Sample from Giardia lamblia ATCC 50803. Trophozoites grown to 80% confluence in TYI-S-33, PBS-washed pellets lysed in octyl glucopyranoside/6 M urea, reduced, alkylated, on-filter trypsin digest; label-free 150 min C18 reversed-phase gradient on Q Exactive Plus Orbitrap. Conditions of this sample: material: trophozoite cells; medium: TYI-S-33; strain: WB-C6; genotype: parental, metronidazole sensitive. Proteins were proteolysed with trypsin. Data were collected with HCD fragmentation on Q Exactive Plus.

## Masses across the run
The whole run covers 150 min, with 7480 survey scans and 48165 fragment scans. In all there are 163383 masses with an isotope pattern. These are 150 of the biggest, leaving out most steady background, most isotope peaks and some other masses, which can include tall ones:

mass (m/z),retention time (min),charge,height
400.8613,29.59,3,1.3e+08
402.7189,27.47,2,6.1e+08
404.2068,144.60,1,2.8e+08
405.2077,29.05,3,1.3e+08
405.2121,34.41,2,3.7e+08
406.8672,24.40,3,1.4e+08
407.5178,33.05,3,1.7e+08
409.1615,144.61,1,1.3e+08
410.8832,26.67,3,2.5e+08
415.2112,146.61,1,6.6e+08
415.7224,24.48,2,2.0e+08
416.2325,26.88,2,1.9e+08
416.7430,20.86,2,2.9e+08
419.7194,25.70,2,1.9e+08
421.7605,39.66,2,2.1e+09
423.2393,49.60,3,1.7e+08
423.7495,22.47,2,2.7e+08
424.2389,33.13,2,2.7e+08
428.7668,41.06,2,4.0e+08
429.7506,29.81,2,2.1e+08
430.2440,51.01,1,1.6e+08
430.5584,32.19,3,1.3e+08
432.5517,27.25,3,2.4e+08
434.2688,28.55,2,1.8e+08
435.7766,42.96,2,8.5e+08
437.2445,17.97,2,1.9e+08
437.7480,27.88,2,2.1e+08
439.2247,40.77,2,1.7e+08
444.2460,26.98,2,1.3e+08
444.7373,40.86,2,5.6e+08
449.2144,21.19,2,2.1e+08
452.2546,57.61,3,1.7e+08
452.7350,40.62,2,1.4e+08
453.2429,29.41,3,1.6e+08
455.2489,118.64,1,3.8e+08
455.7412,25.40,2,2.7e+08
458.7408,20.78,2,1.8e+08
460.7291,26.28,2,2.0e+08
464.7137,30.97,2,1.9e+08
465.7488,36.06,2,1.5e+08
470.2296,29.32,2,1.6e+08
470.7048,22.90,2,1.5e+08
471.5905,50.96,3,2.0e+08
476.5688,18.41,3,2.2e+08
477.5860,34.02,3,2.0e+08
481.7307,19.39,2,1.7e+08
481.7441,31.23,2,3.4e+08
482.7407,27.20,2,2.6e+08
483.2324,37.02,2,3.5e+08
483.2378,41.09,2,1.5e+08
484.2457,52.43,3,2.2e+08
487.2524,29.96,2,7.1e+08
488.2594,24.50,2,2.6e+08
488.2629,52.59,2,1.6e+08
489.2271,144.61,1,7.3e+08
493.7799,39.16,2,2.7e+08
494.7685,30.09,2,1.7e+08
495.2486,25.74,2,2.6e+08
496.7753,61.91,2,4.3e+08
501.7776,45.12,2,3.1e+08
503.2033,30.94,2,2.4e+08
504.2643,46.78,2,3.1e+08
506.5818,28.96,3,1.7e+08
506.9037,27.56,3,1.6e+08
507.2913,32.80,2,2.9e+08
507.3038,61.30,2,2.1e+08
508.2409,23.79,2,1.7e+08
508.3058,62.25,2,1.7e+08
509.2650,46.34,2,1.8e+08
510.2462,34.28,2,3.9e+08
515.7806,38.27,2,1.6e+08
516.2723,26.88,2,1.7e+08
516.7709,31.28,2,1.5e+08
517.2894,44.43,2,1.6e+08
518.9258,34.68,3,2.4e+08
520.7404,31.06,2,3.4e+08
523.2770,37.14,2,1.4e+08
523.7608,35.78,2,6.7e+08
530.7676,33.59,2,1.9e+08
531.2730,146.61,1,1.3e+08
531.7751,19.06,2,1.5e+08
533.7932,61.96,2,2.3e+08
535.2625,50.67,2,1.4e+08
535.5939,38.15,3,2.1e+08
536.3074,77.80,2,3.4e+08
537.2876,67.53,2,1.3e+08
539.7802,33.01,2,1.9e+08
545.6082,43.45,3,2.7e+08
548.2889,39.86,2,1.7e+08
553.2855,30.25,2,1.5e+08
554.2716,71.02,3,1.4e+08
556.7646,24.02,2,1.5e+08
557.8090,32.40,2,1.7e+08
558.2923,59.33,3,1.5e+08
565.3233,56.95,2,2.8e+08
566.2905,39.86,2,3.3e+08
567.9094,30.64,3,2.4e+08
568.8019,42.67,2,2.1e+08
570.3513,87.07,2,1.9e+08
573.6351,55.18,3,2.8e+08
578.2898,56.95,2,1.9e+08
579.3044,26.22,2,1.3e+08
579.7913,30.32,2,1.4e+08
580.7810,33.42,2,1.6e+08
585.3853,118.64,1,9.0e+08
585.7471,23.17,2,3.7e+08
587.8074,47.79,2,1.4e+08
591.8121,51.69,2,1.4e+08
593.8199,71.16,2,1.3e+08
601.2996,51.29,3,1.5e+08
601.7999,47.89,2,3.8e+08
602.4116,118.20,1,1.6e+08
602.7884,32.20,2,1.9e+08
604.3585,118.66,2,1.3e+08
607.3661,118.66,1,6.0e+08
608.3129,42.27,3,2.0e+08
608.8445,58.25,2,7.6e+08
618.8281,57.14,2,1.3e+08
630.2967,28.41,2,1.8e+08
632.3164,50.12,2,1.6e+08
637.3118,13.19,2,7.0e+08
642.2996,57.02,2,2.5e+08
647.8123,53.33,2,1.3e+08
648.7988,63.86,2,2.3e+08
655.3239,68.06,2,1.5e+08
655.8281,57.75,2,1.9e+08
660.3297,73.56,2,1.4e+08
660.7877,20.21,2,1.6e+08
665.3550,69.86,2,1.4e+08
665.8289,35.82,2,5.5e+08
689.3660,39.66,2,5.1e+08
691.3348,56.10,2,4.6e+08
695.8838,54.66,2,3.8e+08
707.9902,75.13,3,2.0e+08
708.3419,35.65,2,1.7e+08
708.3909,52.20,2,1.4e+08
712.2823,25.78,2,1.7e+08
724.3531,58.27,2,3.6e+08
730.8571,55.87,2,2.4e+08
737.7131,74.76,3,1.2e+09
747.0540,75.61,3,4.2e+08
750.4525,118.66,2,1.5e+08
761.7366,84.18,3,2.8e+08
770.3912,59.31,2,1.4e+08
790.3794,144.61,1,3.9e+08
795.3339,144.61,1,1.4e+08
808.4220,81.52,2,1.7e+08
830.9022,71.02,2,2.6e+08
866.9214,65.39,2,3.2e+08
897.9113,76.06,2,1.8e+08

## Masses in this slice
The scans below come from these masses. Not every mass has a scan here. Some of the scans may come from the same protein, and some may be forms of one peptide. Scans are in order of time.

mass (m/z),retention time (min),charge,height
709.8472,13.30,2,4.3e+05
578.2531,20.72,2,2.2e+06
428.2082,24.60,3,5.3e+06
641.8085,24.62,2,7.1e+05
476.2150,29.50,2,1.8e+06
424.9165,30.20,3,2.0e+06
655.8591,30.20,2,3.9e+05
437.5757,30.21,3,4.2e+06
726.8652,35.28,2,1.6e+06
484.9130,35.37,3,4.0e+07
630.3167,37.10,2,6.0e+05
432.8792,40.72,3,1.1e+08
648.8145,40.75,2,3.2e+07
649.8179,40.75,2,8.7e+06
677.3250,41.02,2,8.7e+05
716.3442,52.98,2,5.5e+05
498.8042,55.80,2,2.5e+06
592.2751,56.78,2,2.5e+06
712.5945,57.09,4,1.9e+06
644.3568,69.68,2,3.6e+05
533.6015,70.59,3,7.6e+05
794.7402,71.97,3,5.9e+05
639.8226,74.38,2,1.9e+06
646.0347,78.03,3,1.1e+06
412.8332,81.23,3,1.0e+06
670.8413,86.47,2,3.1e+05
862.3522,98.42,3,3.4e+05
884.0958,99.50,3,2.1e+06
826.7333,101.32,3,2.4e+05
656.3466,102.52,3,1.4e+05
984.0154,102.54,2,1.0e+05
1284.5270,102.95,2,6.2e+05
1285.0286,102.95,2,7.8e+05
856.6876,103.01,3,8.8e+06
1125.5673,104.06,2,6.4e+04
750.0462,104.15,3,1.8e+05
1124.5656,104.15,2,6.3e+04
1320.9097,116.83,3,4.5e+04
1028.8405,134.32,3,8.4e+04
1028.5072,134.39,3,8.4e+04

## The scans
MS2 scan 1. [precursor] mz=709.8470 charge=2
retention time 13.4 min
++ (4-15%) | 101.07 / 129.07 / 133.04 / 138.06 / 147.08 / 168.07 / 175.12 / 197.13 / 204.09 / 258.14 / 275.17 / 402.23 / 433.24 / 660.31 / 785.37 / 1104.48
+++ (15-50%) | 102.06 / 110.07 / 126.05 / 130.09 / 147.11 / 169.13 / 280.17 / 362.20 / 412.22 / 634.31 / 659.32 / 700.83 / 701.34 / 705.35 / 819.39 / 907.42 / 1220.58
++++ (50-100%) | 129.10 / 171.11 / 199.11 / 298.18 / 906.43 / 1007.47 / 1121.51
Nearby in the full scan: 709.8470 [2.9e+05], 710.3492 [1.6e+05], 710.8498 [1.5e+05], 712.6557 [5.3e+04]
Sequence: TPVNTSNASNASQK
Est. probability: 0.99
Source protein: Uncharacterized protein (GL50803_0087039, A8BWL4)
Annotation: 101.07: imm Q, 129.10: y_1-18, 130.09: y_1-17, 147.11: y_1, 169.13: int PV-28, 171.11: a_2, 197.13: int PV, 199.11: b_2, 258.14: y_2-17, 275.17: y_2, 280.17: b_3-18, 298.18: b_3, 362.20: y_3, 412.22: b_4, 433.24: y_4, 634.31: y_6, 659.32: y_13^2, 700.83: parent-18^2, 701.34: parent-17^2, 705.35: y_7, 785.37: b_8, 819.39: y_8, 906.43: y_9, 1007.47: y_10, 1104.48: y_11-17, 1121.51: y_11, 1220.58: y_12

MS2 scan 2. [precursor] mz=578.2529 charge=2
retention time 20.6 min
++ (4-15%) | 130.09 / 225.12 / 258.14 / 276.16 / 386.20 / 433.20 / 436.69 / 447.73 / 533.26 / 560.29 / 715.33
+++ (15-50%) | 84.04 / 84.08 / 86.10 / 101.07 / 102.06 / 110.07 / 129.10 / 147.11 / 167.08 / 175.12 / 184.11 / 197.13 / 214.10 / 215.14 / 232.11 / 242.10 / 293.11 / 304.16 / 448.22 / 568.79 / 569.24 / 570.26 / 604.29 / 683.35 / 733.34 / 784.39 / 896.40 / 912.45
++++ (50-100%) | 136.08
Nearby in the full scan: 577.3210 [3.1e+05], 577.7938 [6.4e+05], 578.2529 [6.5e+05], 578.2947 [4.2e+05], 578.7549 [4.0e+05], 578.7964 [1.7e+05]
Sequence: QMYEAEQEK
Est. probability: 0.99
Source protein: Radial spokehead-like protein (GL50803_008426, A8B659)
Annotation: 84.04: imm E-18, 84.08: imm K-17, 101.07: a_1, 102.06: imm E, 129.10: y_1-18, 130.09: y_1-17, 136.08: imm Y, 147.11: y_1, 232.11: a_2, 242.10: b_2-18, 258.14: y_2-18, 276.16: y_2, 293.11: int YE, 386.20: y_3-18, 533.26: y_4, 604.29: y_5, 715.33: y_6-18, 733.34: y_6, 896.40: y_7
Likely interfering peptide: ELQTLHEER, 2+, precursor 577.79. Ions: 175.12: y_1, 304.16: y_2, 433.20: y_3, 570.26: y_4, 683.35: y_5, 784.39: y_6, 912.45: y_7

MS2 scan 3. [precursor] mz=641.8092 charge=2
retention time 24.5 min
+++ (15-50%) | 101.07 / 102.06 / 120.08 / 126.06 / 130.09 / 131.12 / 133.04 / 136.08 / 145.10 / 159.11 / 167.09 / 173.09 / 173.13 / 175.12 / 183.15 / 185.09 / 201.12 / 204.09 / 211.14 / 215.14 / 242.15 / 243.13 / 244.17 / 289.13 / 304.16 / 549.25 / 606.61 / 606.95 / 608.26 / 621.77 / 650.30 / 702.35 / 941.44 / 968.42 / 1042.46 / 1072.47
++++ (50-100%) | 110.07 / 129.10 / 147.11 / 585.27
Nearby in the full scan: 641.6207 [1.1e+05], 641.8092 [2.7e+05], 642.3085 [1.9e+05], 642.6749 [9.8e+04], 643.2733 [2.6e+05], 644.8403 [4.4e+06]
Sequence: LPMEEHEGVNK
Est. probability: 0.90
Source protein: Radial spokehead-like protein (GL50803_008426, A8B659)
Annotation: 102.06: imm E, 110.07: imm H, 129.10: y_1-18, 130.09: y_1-17, 147.11: y_1, 183.15: a_2, 211.14: b_2, 585.27: y_10^2, 941.44: y_8, 1072.47: y_9

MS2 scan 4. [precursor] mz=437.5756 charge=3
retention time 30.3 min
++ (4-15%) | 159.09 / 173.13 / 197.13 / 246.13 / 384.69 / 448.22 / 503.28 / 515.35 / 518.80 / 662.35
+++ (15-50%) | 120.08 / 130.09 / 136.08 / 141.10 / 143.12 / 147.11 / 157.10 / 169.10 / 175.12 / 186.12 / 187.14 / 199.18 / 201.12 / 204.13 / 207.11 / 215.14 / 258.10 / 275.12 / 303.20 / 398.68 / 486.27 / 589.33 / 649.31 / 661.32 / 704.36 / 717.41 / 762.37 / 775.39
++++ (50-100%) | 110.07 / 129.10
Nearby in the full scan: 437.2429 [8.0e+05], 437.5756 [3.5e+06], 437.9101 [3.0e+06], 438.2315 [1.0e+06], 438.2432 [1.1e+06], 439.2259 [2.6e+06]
Sequence: HHPTWHVIVGK
Est. probability: 0.99
Source protein: Dynein light chain (GL50803_009848, A8BL61)
Annotation: 110.07: imm H, 129.10: y_1-18, 130.09: y_1-17, 147.11: y_1, 159.09: imm W, 186.12: y_2-18, 204.13: y_2, 275.12: b_2, 303.20: y_3, 398.68: b_6^2, 448.22: b_7^2, 515.35: y_5, 518.80: y_9^2

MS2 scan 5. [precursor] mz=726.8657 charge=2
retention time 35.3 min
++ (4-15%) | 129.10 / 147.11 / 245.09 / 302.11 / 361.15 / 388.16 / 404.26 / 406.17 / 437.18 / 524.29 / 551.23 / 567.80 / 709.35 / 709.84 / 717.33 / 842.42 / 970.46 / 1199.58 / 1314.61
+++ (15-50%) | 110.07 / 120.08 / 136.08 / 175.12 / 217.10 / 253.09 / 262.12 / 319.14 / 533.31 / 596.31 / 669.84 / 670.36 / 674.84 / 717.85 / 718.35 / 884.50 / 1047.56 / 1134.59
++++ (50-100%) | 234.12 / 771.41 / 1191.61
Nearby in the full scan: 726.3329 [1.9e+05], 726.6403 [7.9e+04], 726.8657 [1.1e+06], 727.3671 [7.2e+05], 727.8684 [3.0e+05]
Sequence: NFGSYITHETKR
Est. probability: 0.99
Source protein: Dynein light chain (GL50803_009848, A8BL61)
Annotation: 110.07: imm H, 120.08: imm F, 136.08: imm Y, 175.12: y_1, 234.12: a_2, 245.09: b_2-17, 262.12: b_2, 302.11: b_3-17, 319.14: b_3, 388.16: b_4-18, 404.26: y_3, 406.17: b_4, 524.29: y_8^2, 533.31: y_4, 551.23: b_5-18, 567.80: y_9^2, 596.31: y_10^2, 669.84: y_11^2, 670.36: y_5, 718.35: parent-17^2, 771.41: y_6, 884.50: y_7, 1047.56: y_8, 1134.59: y_9, 1191.61: y_10

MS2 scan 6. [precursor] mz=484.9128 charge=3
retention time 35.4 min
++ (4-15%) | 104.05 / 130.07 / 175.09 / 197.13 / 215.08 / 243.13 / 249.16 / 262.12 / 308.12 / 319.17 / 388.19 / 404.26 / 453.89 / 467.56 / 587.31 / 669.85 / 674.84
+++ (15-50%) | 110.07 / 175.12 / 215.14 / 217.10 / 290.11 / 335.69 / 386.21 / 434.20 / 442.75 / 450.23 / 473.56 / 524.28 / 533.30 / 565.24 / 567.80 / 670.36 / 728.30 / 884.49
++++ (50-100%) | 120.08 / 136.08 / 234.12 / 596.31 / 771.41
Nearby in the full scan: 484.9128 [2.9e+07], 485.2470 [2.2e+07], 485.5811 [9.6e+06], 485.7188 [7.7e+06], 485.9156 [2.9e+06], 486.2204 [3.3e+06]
The same neutral mass as scan 5, in a different charge state and at about the same time. Shared peaks include that scan's y_4, y_5, y_6, y_7, y_8^2, y_9^2, y_10^2 and y_11^2.
Sequence: NFGSYITHETKR
Est. probability: 0.99
Source protein: Dynein light chain (GL50803_009848, A8BL61)
Annotation: 110.07: imm H, 120.08: imm F, 136.08: imm Y, 175.12: y_1, 197.13: int IT-18, 215.14: int IT, 234.12: a_2, 262.12: b_2, 290.11: int GSY-18, 308.12: int GSY, 335.69: y_5^2, 386.21: y_6^2, 404.26: y_3, 442.75: y_7^2, 524.28: y_8^2, 533.30: y_4, 567.80: y_9^2, 587.31: y_10-18^2, 596.31: y_10^2, 669.85: y_11^2, 670.36: y_5, 771.41: y_6, 884.49: y_7

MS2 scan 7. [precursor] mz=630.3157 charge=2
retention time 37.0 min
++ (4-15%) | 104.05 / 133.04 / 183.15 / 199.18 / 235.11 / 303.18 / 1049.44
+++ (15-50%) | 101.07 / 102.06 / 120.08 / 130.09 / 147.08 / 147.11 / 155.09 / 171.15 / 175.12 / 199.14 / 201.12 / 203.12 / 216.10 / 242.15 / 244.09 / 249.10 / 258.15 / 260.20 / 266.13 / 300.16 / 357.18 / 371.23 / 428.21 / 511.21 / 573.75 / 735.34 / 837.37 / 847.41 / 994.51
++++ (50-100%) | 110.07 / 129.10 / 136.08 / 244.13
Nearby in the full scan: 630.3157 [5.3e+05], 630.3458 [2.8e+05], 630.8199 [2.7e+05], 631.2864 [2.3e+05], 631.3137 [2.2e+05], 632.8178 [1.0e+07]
Sequence: HQAIEEEYLK
Est. probability: 0.90
Source protein: Uncharacterized protein (GL50803_0087039, A8BWL4)
Annotation: 101.07: imm Q, 102.06: imm E, 110.07: imm H, 129.10: y_1-18, 130.09: y_1-17, 136.08: imm Y, 147.11: y_1, 249.10: b_2-17, 260.20: y_2, 266.13: b_2, 837.37: b_7, 994.51: y_8

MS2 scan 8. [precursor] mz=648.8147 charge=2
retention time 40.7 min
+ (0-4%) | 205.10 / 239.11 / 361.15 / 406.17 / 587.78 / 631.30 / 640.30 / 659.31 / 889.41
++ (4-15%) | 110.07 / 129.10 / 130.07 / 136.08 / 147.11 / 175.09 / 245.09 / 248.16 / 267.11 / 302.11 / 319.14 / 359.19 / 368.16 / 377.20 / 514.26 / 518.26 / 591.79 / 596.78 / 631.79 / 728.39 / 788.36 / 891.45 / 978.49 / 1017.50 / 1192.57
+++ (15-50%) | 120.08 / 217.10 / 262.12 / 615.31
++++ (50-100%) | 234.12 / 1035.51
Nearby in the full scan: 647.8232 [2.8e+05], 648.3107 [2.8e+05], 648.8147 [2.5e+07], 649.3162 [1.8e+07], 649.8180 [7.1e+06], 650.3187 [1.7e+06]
Relative to scan 6, the neutral mass is about 156.10 Da lighter. Shared peaks include scan 6's b_2. Moved by the same mass: that scan's y_3 to 248.16 (y_2 here), y_4 to 377.20 (y_3 here), y_5 to 514.26 (y_4 here), y_6 to 615.31 (y_5 here), y_7 to 728.39 (y_6 here).
Sequence: NFGSYITHETK
Est. probability: 0.99
Source protein: Dynein light chain (GL50803_009848, A8BL61)
Annotation: 110.07: imm H, 120.08: imm F, 129.10: y_1-18, 136.08: imm Y, 147.11: y_1, 205.10: int FG, 234.12: a_2, 239.11: int TH, 245.09: b_2-17, 248.16: y_2, 262.12: b_2, 267.11: int HE, 302.11: b_3-17, 319.14: b_3, 359.19: y_3-18, 368.16: int THE, 377.20: y_3, 406.17: b_4, 514.26: y_4, 518.26: y_9^2, 591.79: y_10^2, 615.31: y_5, 640.30: parent-17^2, 728.39: y_6, 891.45: y_7, 978.49: y_8, 1017.50: y_9-18, 1035.51: y_9

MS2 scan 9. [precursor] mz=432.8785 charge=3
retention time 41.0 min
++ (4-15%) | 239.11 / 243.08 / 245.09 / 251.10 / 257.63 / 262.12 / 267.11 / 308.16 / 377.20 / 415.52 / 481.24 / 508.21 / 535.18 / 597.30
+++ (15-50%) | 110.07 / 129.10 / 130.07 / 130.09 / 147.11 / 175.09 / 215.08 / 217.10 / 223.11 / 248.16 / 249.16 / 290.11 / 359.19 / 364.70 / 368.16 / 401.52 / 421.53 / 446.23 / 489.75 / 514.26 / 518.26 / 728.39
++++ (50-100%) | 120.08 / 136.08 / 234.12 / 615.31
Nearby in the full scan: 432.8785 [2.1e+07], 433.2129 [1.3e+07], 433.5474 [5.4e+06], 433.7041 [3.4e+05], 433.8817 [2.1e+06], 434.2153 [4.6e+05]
The same neutral mass as scan 8, at another charge and at about the same time. Recurring here: scan 8's b_2, y_1, y_2, y_3, y_4, y_5, y_6 and y_9^2.
Sequence: NFGSYITHETK
Est. probability: 0.99
Source protein: Dynein light chain (GL50803_009848, A8BL61)
Annotation: 110.07: imm H, 120.08: imm F, 129.10: y_1-18, 130.09: y_1-17, 136.08: imm Y, 147.11: y_1, 223.11: int SY-28, 234.12: a_2, 239.11: int TH, 245.09: b_2-17, 248.16: y_2, 251.10: int SY, 257.63: y_4^2, 262.12: b_2, 267.11: int HE, 308.16: y_5^2, 359.19: y_3-18, 364.70: y_6^2, 368.16: int THE, 377.20: y_3, 446.23: y_7^2, 489.75: y_8^2, 514.26: y_4, 518.26: y_9^2, 597.30: y_5-18, 615.31: y_5, 728.39: y_6

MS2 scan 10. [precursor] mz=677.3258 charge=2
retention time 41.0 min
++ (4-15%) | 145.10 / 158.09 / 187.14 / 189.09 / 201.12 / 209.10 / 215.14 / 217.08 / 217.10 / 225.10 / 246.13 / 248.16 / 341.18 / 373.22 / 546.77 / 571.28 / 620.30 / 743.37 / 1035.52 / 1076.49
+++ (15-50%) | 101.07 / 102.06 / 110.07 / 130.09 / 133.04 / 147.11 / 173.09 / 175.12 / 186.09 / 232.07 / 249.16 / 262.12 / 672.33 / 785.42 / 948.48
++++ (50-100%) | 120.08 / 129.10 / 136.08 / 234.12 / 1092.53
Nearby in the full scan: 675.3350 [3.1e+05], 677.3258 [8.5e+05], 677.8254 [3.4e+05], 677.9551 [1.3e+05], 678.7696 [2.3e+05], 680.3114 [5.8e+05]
Against scan 8, the neutral mass is about 57.02 Da heavier. Shared peaks include that scan's b_2, y_1 and y_2. Shifted by that mass: that scan's y_4 to 571.28, y_5 to 672.33, y_6 to 785.42, y_7 to 948.48, y_8 to 1035.52.
Sequence: NFGSYITH(cam)ETK
Est. probability: 0.55
Other candidates: NFGSYITHE(cam)TK (0.20)
Source protein: Dynein light chain (GL50803_009848, A8BL61), if the peptide is right
Annotation (best match): 102.06: imm E, 110.07: imm H, 120.08: imm F, 129.10: y_1-18, 130.09: y_1-17, 136.08: imm Y, 147.11: y_1, 187.14: int IT-28, 215.14: int IT, 234.12: a_2, 248.16: y_2, 262.12: b_2, 546.77: y_9^2, 571.28: y_4, 620.30: y_10^2, 672.33: y_5, 785.42: y_6, 948.48: y_7, 1035.52: y_8, 1092.53: y_9

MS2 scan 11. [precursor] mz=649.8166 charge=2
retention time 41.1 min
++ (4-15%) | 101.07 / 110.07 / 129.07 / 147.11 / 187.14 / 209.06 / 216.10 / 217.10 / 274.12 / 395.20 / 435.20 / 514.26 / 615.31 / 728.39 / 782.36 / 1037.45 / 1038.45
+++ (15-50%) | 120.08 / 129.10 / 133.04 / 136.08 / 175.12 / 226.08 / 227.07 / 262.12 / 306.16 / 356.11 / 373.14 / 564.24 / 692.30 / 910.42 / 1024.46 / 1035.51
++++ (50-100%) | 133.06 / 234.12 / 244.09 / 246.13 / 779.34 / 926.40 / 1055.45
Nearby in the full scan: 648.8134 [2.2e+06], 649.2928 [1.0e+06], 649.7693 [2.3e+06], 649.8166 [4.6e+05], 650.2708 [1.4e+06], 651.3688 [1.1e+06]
Sequence: NFGSYITHETK at M+2
Est. probability: 0.80
Source protein: Dynein light chain (GL50803_009848, A8BL61), if the peptide is right
Annotation: 110.07: imm H, 120.08: imm F, 129.10: y_1-18, 136.08: imm Y, 147.11: y_1, 234.12: a_2, 262.12: b_2, 514.26: y_4, 615.31: y_5, 728.39: y_6, 1035.51: y_9

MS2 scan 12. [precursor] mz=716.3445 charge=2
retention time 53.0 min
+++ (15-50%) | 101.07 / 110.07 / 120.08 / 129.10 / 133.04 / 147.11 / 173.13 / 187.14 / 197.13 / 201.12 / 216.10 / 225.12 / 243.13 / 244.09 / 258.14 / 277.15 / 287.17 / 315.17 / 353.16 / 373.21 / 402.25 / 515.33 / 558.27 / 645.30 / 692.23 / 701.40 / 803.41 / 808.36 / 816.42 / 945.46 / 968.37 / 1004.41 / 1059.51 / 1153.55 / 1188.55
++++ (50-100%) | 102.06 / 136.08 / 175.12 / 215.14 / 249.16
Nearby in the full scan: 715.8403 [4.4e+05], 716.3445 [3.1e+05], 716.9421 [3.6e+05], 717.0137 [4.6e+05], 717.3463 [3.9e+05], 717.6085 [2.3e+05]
Sequence: ELENEDGELNIR at M+1
Est. probability: 0.99
Source protein: Uncharacterized protein (GL50803_0087039, A8BWL4)
Annotation: 102.06: a_1, 175.12: y_1, 215.14: a_2, 225.12: b_2-18, 243.13: b_2, 402.25: y_3, 515.33: y_4, 701.40: y_6, 816.42: y_7, 945.46: y_8, 1059.51: y_9, 1188.55: y_10

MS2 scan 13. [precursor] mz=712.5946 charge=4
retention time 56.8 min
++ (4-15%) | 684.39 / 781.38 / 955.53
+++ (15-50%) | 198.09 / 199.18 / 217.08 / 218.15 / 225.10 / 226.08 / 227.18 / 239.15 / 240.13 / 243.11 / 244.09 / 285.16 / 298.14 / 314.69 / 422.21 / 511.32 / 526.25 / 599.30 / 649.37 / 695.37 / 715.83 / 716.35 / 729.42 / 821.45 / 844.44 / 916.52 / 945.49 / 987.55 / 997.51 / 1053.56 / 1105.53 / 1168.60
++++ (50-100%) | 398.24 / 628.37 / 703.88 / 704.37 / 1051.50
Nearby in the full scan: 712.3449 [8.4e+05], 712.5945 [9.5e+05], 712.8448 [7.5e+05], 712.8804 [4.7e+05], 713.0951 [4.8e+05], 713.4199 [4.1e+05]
Sequence: QNPVTEVDKEHSTIYC(cam)TDTPAEIAK at M+1
Est. probability: 0.90
Source protein: tyrosine--tRNA ligase (GL50803_0017393, A0A644F0V8)
Annotation: 218.15: y_2, 225.10: b_2-18, 226.08: b_2-17, 243.11: b_2, 298.14: int PAE, 314.69: y_6^2, 422.21: b_4-17, 628.37: y_6, 729.42: y_7, 781.38: b_14-17^2, 844.44: y_8, 945.49: y_9, 1105.53: y_10

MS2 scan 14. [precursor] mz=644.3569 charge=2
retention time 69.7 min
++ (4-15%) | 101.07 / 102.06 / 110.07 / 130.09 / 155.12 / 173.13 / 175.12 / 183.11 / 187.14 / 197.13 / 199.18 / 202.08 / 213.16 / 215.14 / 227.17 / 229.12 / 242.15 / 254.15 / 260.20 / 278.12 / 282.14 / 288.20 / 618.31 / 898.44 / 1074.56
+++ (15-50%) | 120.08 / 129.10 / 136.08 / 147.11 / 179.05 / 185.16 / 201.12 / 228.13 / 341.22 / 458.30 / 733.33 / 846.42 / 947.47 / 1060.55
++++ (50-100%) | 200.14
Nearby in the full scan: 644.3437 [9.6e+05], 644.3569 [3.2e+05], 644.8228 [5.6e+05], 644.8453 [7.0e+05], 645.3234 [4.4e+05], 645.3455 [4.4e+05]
Sequence: VLDC(cam)EVIPTLK at M+1
Est. probability: 0.80
Source protein: Uncharacterized protein (GL50803_0087039, A8BWL4), if the peptide is right
Annotation: 102.06: imm E, 129.10: y_1-18, 130.09: y_1-17, 147.11: y_1, 185.16: a_2, 213.16: b_2, 260.20: y_2, 458.30: y_4, 1074.56: y_9

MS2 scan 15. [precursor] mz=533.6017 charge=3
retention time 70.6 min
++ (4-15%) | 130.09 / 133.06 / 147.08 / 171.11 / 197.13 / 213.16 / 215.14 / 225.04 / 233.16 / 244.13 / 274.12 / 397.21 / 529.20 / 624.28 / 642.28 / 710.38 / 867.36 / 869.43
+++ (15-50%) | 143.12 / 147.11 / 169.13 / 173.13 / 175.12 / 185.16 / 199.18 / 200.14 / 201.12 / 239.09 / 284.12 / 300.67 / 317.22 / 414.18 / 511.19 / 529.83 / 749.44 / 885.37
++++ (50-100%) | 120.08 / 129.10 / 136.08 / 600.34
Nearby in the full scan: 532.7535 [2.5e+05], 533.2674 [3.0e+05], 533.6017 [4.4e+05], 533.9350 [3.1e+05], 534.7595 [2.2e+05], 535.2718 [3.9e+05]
Sequence: EFHDLQDIPADLGK at M+1
Est. probability: 0.99
Source protein: Uncharacterized protein (GL50803_0087039, A8BWL4)
Annotation: 120.08: imm F, 129.10: y_1-18, 130.09: y_1-17, 143.12: int LG-28, 147.11: y_1, 171.11: int LG, 284.12: int PAD, 300.67: y_6^2, 317.22: y_3, 397.21: int DIPA, 414.18: b_3, 511.19: b_4-18, 529.20: b_4, 600.34: y_6, 624.28: b_5-18, 642.28: b_5, 867.36: b_7-18, 885.37: b_7

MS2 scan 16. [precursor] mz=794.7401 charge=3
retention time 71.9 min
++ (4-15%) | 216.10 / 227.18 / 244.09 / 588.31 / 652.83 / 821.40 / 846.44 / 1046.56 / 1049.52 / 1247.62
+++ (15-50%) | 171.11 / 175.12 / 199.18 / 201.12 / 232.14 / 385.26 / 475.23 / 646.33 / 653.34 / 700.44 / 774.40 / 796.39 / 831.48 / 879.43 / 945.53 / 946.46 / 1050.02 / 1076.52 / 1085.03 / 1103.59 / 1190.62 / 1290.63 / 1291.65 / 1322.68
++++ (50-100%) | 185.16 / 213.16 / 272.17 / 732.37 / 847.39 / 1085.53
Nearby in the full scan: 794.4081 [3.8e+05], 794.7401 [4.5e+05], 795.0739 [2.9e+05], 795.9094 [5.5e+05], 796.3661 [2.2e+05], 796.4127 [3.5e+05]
Sequence: VLAGGETLHNVSSGLVDGSLQDGR at M+1
Est. probability: 0.90
Source protein: Uncharacterized protein (GL50803_0087039, A8BWL4)
Annotation: 171.11: int GL, 175.12: y_1, 185.16: a_2, 201.12: int SL, 213.16: b_2, 216.10: int QD-28, 232.14: y_2, 244.09: int QD, 475.23: y_4, 588.31: y_5, 652.83: b_14-18^2, 653.34: b_14-18^2+i, 732.37: y_7, 847.39: y_8, 946.46: y_9, 1049.52: y_21^2, 1050.02: y_21^2+i, 1076.52: y_22-17^2, 1085.03: y_22^2, 1085.53: y_22^2+i, 1290.63: y_13, 1322.68: b_14

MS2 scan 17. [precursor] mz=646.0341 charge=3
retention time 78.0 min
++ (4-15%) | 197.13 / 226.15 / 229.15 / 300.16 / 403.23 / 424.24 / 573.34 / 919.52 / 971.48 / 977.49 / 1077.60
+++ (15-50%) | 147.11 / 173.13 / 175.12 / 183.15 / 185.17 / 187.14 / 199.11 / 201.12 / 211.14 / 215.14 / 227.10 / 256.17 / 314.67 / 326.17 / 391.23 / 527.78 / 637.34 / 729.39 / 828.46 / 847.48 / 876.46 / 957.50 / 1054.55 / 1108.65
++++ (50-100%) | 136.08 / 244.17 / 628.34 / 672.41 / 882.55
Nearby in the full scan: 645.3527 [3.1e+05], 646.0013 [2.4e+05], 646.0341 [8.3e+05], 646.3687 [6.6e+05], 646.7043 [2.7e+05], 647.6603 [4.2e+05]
Sequence: KPLSFVPLPEVTPEQVR
Est. probability: 0.99
Source protein: Radial spokehead-like protein (GL50803_008426, A8B659)
Annotation: 173.13: int LS-28, 175.12: y_1, 183.15: int PL-28, 197.13: int VP, 199.11: int TP, 201.12: int LS, 211.14: int PL, 226.15: b_2, 227.10: int PE, 314.67: y_5^2, 326.17: int PEV, 527.78: y_9^2, 573.34: b_5, 628.34: y_5, 672.41: b_6, 729.39: y_6, 828.46: y_7, 882.55: b_8, 957.50: y_8, 1054.55: y_9, 1108.65: b_10

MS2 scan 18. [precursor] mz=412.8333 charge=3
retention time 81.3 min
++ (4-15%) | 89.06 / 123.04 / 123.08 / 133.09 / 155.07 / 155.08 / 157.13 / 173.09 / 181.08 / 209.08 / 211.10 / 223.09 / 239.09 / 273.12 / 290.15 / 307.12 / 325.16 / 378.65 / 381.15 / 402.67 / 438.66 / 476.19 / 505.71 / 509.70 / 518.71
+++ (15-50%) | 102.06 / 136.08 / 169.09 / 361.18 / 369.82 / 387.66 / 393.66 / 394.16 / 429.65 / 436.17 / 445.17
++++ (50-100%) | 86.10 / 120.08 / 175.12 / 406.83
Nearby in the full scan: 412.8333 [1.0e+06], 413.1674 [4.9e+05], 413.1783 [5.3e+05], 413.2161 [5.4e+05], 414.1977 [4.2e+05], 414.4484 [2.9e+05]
Sequence: none found

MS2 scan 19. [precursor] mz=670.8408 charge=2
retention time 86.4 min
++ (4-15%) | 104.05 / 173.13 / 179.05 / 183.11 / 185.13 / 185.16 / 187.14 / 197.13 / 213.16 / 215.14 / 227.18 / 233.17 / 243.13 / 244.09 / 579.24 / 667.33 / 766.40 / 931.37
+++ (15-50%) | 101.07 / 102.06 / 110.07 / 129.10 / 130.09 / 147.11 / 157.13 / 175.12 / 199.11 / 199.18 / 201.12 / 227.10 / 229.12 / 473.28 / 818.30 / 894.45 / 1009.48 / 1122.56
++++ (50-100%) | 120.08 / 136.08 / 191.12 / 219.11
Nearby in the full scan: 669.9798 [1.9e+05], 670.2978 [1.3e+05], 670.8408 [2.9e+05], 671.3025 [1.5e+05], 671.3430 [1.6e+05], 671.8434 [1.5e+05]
Sequence: AFIDQVDEYIK
Est. probability: 0.99
Source protein: Uncharacterized protein (GL50803_0087039, A8BWL4)
Annotation: 101.07: imm Q, 102.06: imm E, 120.08: imm F, 129.10: y_1-18, 130.09: y_1-17, 136.08: imm Y, 147.11: y_1, 191.12: a_2, 201.12: int ID-28, 219.11: b_2, 229.12: int ID, 244.09: int DQ, 667.33: y_5, 766.40: y_6, 894.45: y_7, 1009.48: y_8, 1122.56: y_9

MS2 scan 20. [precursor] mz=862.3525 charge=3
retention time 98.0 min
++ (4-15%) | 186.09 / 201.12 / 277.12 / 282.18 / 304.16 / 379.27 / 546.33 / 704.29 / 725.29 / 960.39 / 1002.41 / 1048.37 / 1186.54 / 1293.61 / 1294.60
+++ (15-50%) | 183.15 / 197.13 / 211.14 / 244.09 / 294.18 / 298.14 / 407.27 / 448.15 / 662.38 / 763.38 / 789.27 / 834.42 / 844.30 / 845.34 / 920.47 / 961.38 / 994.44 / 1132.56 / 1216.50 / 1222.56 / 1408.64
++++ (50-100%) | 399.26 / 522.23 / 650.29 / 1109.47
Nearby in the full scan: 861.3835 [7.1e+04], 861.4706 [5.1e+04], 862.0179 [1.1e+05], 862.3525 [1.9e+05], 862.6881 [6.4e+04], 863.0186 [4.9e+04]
Sequence: NADM(ox)PEDMQQDAIDC(cam)AIQSMER at M+1
Est. probability: 0.99
Source protein: Dynein light chain (GL50803_009848, A8BL61)
Annotation: 186.09: b_2, 244.09: int QD, 304.16: y_2, 448.15: b_4, 522.23: y_4, 650.29: y_5, 763.38: y_6, 789.27: b_7, 834.42: y_7, 994.44: y_8, 1048.37: b_9, 1109.47: y_9, 1222.56: y_10

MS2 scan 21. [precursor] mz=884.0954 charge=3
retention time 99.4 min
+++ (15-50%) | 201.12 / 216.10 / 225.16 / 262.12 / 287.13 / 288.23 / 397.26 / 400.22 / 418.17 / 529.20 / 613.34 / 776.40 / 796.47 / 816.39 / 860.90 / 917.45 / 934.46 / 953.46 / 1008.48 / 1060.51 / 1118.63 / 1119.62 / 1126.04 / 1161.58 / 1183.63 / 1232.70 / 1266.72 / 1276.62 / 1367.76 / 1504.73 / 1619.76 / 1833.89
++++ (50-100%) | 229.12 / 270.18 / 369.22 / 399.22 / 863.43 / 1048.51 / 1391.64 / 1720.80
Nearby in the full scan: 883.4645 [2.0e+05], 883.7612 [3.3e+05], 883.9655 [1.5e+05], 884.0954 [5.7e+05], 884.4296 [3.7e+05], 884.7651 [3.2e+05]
Sequence: none found

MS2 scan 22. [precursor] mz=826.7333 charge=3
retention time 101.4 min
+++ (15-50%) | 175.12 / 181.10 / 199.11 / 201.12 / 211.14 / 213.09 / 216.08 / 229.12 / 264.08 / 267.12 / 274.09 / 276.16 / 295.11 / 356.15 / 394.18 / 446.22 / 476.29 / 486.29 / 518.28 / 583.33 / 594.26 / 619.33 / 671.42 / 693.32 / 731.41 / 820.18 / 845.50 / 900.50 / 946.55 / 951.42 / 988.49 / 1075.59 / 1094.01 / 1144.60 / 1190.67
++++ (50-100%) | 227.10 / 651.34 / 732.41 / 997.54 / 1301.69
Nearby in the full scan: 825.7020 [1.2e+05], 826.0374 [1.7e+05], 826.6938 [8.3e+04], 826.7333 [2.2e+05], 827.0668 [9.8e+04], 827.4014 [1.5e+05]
Sequence: MYVAEVEEPEPEETILTEIEK
Est. probability: 0.99
Source protein: Radial spokehead-like protein (GL50803_008426, A8B659)
Annotation: 199.11: int EP-28, 201.12: int EV-28, 227.10: int EP, 229.12: int EV, 267.12: a_2, 276.16: y_2, 295.11: b_2, 356.15: int EEP, 394.18: b_3, 518.28: y_4, 594.26: b_5, 619.33: y_5, 651.34: y_11^2, 693.32: b_6, 732.41: y_6, 845.50: y_7, 946.55: y_8, 951.42: b_8, 1075.59: y_9, 1301.69: y_11

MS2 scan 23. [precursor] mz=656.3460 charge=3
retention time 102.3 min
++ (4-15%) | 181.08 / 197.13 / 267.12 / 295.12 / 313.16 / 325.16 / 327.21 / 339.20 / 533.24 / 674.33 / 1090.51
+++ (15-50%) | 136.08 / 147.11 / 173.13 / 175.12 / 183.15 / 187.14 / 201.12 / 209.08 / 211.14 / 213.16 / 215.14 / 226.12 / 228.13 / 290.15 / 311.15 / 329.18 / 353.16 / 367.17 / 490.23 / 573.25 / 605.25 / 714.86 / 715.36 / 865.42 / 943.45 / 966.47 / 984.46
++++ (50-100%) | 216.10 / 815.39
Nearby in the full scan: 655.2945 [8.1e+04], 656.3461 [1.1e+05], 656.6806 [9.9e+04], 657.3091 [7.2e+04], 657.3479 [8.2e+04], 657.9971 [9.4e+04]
Sequence: TNIPLPQLFQPLDAEDR
Est. probability: 0.99
Source protein: Radial spokehead-like protein (GL50803_008426, A8B659)
Annotation: 175.12: y_1, 216.10: b_2, 290.15: y_2, 329.18: b_3, 339.20: int LPQ, 490.23: y_4, 605.25: y_5, 714.86: y_12^2, 715.36: y_12^2+i, 815.39: y_7, 943.45: y_8, 1090.51: y_9

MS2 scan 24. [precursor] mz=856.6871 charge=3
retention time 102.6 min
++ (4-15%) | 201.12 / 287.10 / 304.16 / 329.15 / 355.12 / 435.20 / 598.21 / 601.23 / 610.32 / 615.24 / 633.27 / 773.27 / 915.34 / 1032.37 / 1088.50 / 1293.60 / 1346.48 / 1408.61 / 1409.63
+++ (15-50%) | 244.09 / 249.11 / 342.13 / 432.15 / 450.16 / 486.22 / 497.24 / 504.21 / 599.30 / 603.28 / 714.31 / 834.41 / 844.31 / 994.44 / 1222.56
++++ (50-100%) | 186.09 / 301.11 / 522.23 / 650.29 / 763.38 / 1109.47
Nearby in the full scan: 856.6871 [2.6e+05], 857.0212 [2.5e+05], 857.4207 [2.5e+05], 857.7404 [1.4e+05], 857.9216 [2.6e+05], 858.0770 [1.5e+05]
Sequence: NADMPEDMQQDAIDC(cam)AIQSMER
Est. probability: 0.99
Source protein: Dynein light chain (GL50803_009848, A8BL61)
Annotation: 186.09: b_2, 244.09: int QD, 301.11: b_3, 304.16: y_2, 342.13: int PED, 432.15: b_4, 435.20: y_3, 522.23: y_4, 601.23: int PEDMQ, 633.27: y_5-17, 650.29: y_5, 763.38: y_6, 773.27: b_7, 834.41: y_7, 994.44: y_8, 1032.37: b_9, 1109.47: y_9, 1222.56: y_10, 1293.60: y_11, 1408.61: y_12

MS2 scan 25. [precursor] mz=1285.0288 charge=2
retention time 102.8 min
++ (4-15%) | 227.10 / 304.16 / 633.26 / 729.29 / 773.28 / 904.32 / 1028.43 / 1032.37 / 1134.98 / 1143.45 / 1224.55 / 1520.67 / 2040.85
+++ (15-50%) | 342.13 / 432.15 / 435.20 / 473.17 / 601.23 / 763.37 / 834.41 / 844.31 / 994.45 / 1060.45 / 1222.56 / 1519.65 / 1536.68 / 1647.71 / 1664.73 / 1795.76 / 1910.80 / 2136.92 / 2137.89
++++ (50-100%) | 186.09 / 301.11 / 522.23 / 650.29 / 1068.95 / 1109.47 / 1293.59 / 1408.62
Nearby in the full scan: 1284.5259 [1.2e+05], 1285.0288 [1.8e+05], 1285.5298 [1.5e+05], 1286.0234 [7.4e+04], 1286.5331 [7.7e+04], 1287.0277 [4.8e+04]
Sequence: NADMPEDMQQDAIDC(cam)AIQSMER at M+1
Est. probability: 0.99
Source protein: Dynein light chain (GL50803_009848, A8BL61)
Annotation: 186.09: b_2, 227.10: int PE, 301.11: b_3, 304.16: y_2, 342.13: int PED, 432.15: b_4, 435.20: y_3, 473.17: int DMPE, 522.23: y_4, 601.23: int PEDMQ, 633.26: y_5-17, 650.29: y_5, 729.29: int PEDMQQ, 763.37: y_6, 773.28: b_7, 834.41: y_7, 904.32: b_8, 994.45: y_8, 1032.37: b_9, 1060.45: y_18-17^2, 1068.95: y_18^2, 1109.47: y_9, 1222.56: y_10, 1293.59: y_11, 1408.62: y_12, 1519.65: y_13-17, 1536.68: y_13, 1647.71: y_14-17, 1664.73: y_14, 1795.76: y_15, 1910.80: y_16, 2136.92: y_18

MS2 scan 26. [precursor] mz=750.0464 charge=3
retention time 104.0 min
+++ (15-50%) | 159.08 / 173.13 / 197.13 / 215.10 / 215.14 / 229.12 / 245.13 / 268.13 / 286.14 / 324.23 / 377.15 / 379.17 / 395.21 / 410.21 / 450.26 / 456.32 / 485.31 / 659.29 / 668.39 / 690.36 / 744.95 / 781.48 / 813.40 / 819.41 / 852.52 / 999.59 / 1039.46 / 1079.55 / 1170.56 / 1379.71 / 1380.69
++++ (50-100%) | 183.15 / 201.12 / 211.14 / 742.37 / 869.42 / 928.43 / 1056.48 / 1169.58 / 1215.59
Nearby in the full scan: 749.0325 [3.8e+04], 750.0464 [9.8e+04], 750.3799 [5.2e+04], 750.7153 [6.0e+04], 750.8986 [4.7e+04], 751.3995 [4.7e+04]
Sequence: VTVEDDPLPLLQDAYETTTK
Est. probability: 0.90
Source protein: Uncharacterized protein (GL50803_0087039, A8BWL4)
Annotation: 173.13: a_2, 183.15: int PL-28, 201.12: b_2, 211.14: int PL, 229.12: int VE, 324.23: int LPL, 450.26: y_4, 659.29: b_6, 690.36: y_12^2, 742.37: y_6, 813.40: y_7, 869.42: b_8, 928.43: y_8, 1039.46: y_9-17, 1056.48: y_9, 1079.55: b_10, 1169.58: y_10, 1379.71: y_12

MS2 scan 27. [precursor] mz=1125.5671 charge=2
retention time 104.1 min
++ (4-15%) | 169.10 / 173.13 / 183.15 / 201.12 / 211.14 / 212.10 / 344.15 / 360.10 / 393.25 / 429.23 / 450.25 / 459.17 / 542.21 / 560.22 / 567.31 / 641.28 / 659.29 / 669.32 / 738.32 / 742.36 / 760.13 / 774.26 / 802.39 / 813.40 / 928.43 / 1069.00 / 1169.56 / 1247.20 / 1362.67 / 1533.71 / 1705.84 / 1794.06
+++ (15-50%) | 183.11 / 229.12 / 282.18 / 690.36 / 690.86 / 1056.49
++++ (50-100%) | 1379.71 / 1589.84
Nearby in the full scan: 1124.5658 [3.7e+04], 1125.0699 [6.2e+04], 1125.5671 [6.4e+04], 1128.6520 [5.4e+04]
Sequence: VTVEDDPLPLLQDAYETTTK at M+2
Est. probability: 0.99
Source protein: Uncharacterized protein (GL50803_0087039, A8BWL4)
Annotation: 173.13: a_2, 183.11: b_2-18, 183.15: int PL-28, 201.12: b_2, 211.14: int PL, 229.12: int VE, 282.18: b_3-18, 344.15: int VED, 360.10: int EDD, 429.23: b_4, 450.25: y_4, 459.17: int VEDD, 567.31: int PLLQD, 641.28: b_6-18, 659.29: b_6, 690.36: y_12^2, 690.86: y_12^2+i, 738.32: b_7-18, 742.36: y_6, 813.40: y_7, 928.43: y_8, 1056.49: y_9, 1169.56: y_10, 1362.67: y_12-17, 1379.71: y_12, 1589.84: y_14

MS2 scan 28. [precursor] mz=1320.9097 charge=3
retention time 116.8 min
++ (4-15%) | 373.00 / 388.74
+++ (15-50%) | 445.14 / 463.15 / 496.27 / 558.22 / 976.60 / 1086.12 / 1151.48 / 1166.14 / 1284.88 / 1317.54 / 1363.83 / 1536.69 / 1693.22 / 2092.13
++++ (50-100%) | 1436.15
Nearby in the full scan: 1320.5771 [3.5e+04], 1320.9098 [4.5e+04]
Sequence: no reliable match

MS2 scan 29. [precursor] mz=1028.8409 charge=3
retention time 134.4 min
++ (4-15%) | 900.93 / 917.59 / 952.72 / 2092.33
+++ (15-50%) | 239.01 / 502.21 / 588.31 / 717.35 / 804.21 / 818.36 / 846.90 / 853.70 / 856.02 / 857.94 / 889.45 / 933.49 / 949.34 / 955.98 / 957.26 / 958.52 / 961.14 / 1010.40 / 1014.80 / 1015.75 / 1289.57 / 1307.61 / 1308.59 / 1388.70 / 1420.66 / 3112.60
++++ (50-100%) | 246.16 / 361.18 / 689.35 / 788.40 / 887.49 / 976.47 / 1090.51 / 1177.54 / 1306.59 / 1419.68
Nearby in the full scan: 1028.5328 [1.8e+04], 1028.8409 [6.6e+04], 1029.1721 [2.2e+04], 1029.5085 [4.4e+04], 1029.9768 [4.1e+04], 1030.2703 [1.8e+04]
Sequence: SPIYEVVVADSLDYLLESNSTAEQVDAR at M+1
Est. probability: 0.99
Source protein: tyrosine--tRNA ligase (GL50803_0017393, A0A644F0V8)
Annotation: 246.16: y_2, 361.18: y_3, 588.31: y_5, 689.35: b_6, 717.35: y_6, 887.49: b_8, 889.45: y_8, 958.52: b_9, 976.47: y_9, 1090.51: y_10, 1177.54: y_11, 1289.57: y_12-17, 1306.59: y_12, 1388.70: b_13, 1419.68: y_13

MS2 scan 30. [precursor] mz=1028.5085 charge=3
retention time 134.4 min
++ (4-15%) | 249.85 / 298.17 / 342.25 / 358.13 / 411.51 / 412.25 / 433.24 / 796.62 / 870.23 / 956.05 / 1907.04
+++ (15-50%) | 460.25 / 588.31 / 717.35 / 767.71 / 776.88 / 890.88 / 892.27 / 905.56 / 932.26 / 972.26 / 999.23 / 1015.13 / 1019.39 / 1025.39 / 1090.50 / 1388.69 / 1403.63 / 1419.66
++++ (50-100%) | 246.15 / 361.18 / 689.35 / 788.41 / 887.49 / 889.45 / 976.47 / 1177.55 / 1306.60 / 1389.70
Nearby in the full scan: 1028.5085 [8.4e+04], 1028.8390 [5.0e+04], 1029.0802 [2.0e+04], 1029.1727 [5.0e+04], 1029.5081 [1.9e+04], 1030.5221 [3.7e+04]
Sequence: SPIYEVVVADSLDYLLESNSTAEQVDAR
Est. probability: 0.99
Source protein: tyrosine--tRNA ligase (GL50803_0017393, A0A644F0V8)
Annotation: 246.15: y_2, 298.17: b_3, 361.18: y_3, 460.25: y_4, 588.31: y_5, 689.35: b_6, 717.35: y_6, 788.41: b_7, 887.49: b_8, 889.45: y_8, 976.47: y_9, 1090.50: y_10, 1177.55: y_11, 1306.60: y_12, 1388.69: b_13, 1389.70: b_13+i, 1419.66: y_13

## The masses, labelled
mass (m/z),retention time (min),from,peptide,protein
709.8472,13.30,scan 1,TPVNTSNASNASQK,Uncharacterized protein (A8BWL4)
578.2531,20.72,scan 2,QMYEAEQEK,Radial spokehead-like protein (A8B659)
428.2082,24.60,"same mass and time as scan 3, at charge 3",LPMEEHEGVNK,Radial spokehead-like protein (A8B659)
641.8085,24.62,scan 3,LPMEEHEGVNK,Radial spokehead-like protein (A8B659)
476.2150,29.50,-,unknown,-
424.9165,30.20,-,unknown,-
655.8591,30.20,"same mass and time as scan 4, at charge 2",HHPTWHVIVGK,Dynein light chain (A8BL61)
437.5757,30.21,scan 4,HHPTWHVIVGK,Dynein light chain (A8BL61)
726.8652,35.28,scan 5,NFGSYITHETKR,Dynein light chain (A8BL61)
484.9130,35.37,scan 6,NFGSYITHETKR,Dynein light chain (A8BL61)
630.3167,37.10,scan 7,HQAIEEEYLK,Uncharacterized protein (A8BWL4)
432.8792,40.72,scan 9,NFGSYITHETK,Dynein light chain (A8BL61)
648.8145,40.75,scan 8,NFGSYITHETK,Dynein light chain (A8BL61)
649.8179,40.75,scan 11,NFGSYITHETK at M+2 (uncertain),"Dynein light chain (A8BL61), if the peptide is right"
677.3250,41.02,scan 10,NFGSYITH(cam)ETK (uncertain),"Dynein light chain (A8BL61), if the peptide is right"
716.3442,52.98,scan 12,ELENEDGELNIR at M+1,Uncharacterized protein (A8BWL4)
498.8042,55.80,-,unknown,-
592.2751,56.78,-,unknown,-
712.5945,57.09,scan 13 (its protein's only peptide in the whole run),QNPVTEVDKEHSTIYC(cam)TDTPAEIAK at M+1,tyrosine--tRNA ligase (A0A644F0V8) (rests on one peptide)
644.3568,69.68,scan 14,VLDC(cam)EVIPTLK at M+1 (uncertain),"Uncharacterized protein (A8BWL4), if the peptide is right"
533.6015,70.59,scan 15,EFHDLQDIPADLGK at M+1,Uncharacterized protein (A8BWL4)
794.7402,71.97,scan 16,VLAGGETLHNVSSGLVDGSLQDGR at M+1,Uncharacterized protein (A8BWL4)
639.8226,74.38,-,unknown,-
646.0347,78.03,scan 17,KPLSFVPLPEVTPEQVR,Radial spokehead-like protein (A8B659)
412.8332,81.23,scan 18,unknown,-
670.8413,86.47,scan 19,AFIDQVDEYIK,Uncharacterized protein (A8BWL4)
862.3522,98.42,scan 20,NADM(ox)PEDMQQDAIDC(cam)AIQSMER at M+1,Dynein light chain (A8BL61)
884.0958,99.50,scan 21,unknown,-
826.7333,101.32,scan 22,MYVAEVEEPEPEETILTEIEK,Radial spokehead-like protein (A8B659)
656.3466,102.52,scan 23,TNIPLPQLFQPLDAEDR,Radial spokehead-like protein (A8B659)
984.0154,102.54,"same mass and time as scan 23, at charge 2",TNIPLPQLFQPLDAEDR,Radial spokehead-like protein (A8B659)
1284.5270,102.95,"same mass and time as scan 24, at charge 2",NADMPEDMQQDAIDC(cam)AIQSMER,Dynein light chain (A8BL61)
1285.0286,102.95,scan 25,NADMPEDMQQDAIDC(cam)AIQSMER at M+1,Dynein light chain (A8BL61)
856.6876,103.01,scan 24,NADMPEDMQQDAIDC(cam)AIQSMER,Dynein light chain (A8BL61)
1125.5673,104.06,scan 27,VTVEDDPLPLLQDAYETTTK at M+2,Uncharacterized protein (A8BWL4)
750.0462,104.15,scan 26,VTVEDDPLPLLQDAYETTTK,Uncharacterized protein (A8BWL4)
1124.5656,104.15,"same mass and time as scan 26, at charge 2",VTVEDDPLPLLQDAYETTTK,Uncharacterized protein (A8BWL4)
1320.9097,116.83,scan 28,unknown,-
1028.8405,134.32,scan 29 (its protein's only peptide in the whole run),SPIYEVVVADSLDYLLESNSTAEQVDAR at M+1,tyrosine--tRNA ligase (A0A644F0V8) (rests on one peptide)
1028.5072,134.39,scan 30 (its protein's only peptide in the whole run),SPIYEVVVADSLDYLLESNSTAEQVDAR,tyrosine--tRNA ligase (A0A644F0V8) (rests on one peptide)

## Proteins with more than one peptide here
- Scans 1, 7, 12, 15, 16, 19, 26 and 27: 7 peptides of Uncharacterized protein (GL50803_0087039, A8BWL4). These scans cover residues 126-145, 582-592, 844-857, 1139-1150, 1394-1417, 2254-2263 and 2837-2850 of its 3080 residues. Scan 14 may belong here too.
- Scans 2, 3, 17, 22 and 23: 5 peptides of Radial spokehead-like protein (GL50803_008426, A8B659). These scans cover residues 299-309, 363-379, 432-452, 678-694 and 808-816 of its 840 residues.
- Scans 4, 5, 6, 8, 9, 20, 24 and 25: 4 peptides of Dynein light chain (GL50803_009848, A8BL61). These scans cover residues 10-31 and 50-72 of its 89 residues. Scans 10 and 11 may belong here too.
- Scans 13, 29 and 30: 2 peptides of tyrosine--tRNA ligase (GL50803_0017393, A0A644F0V8). These scans cover residues 28-55 and 190-214 of its 326 residues.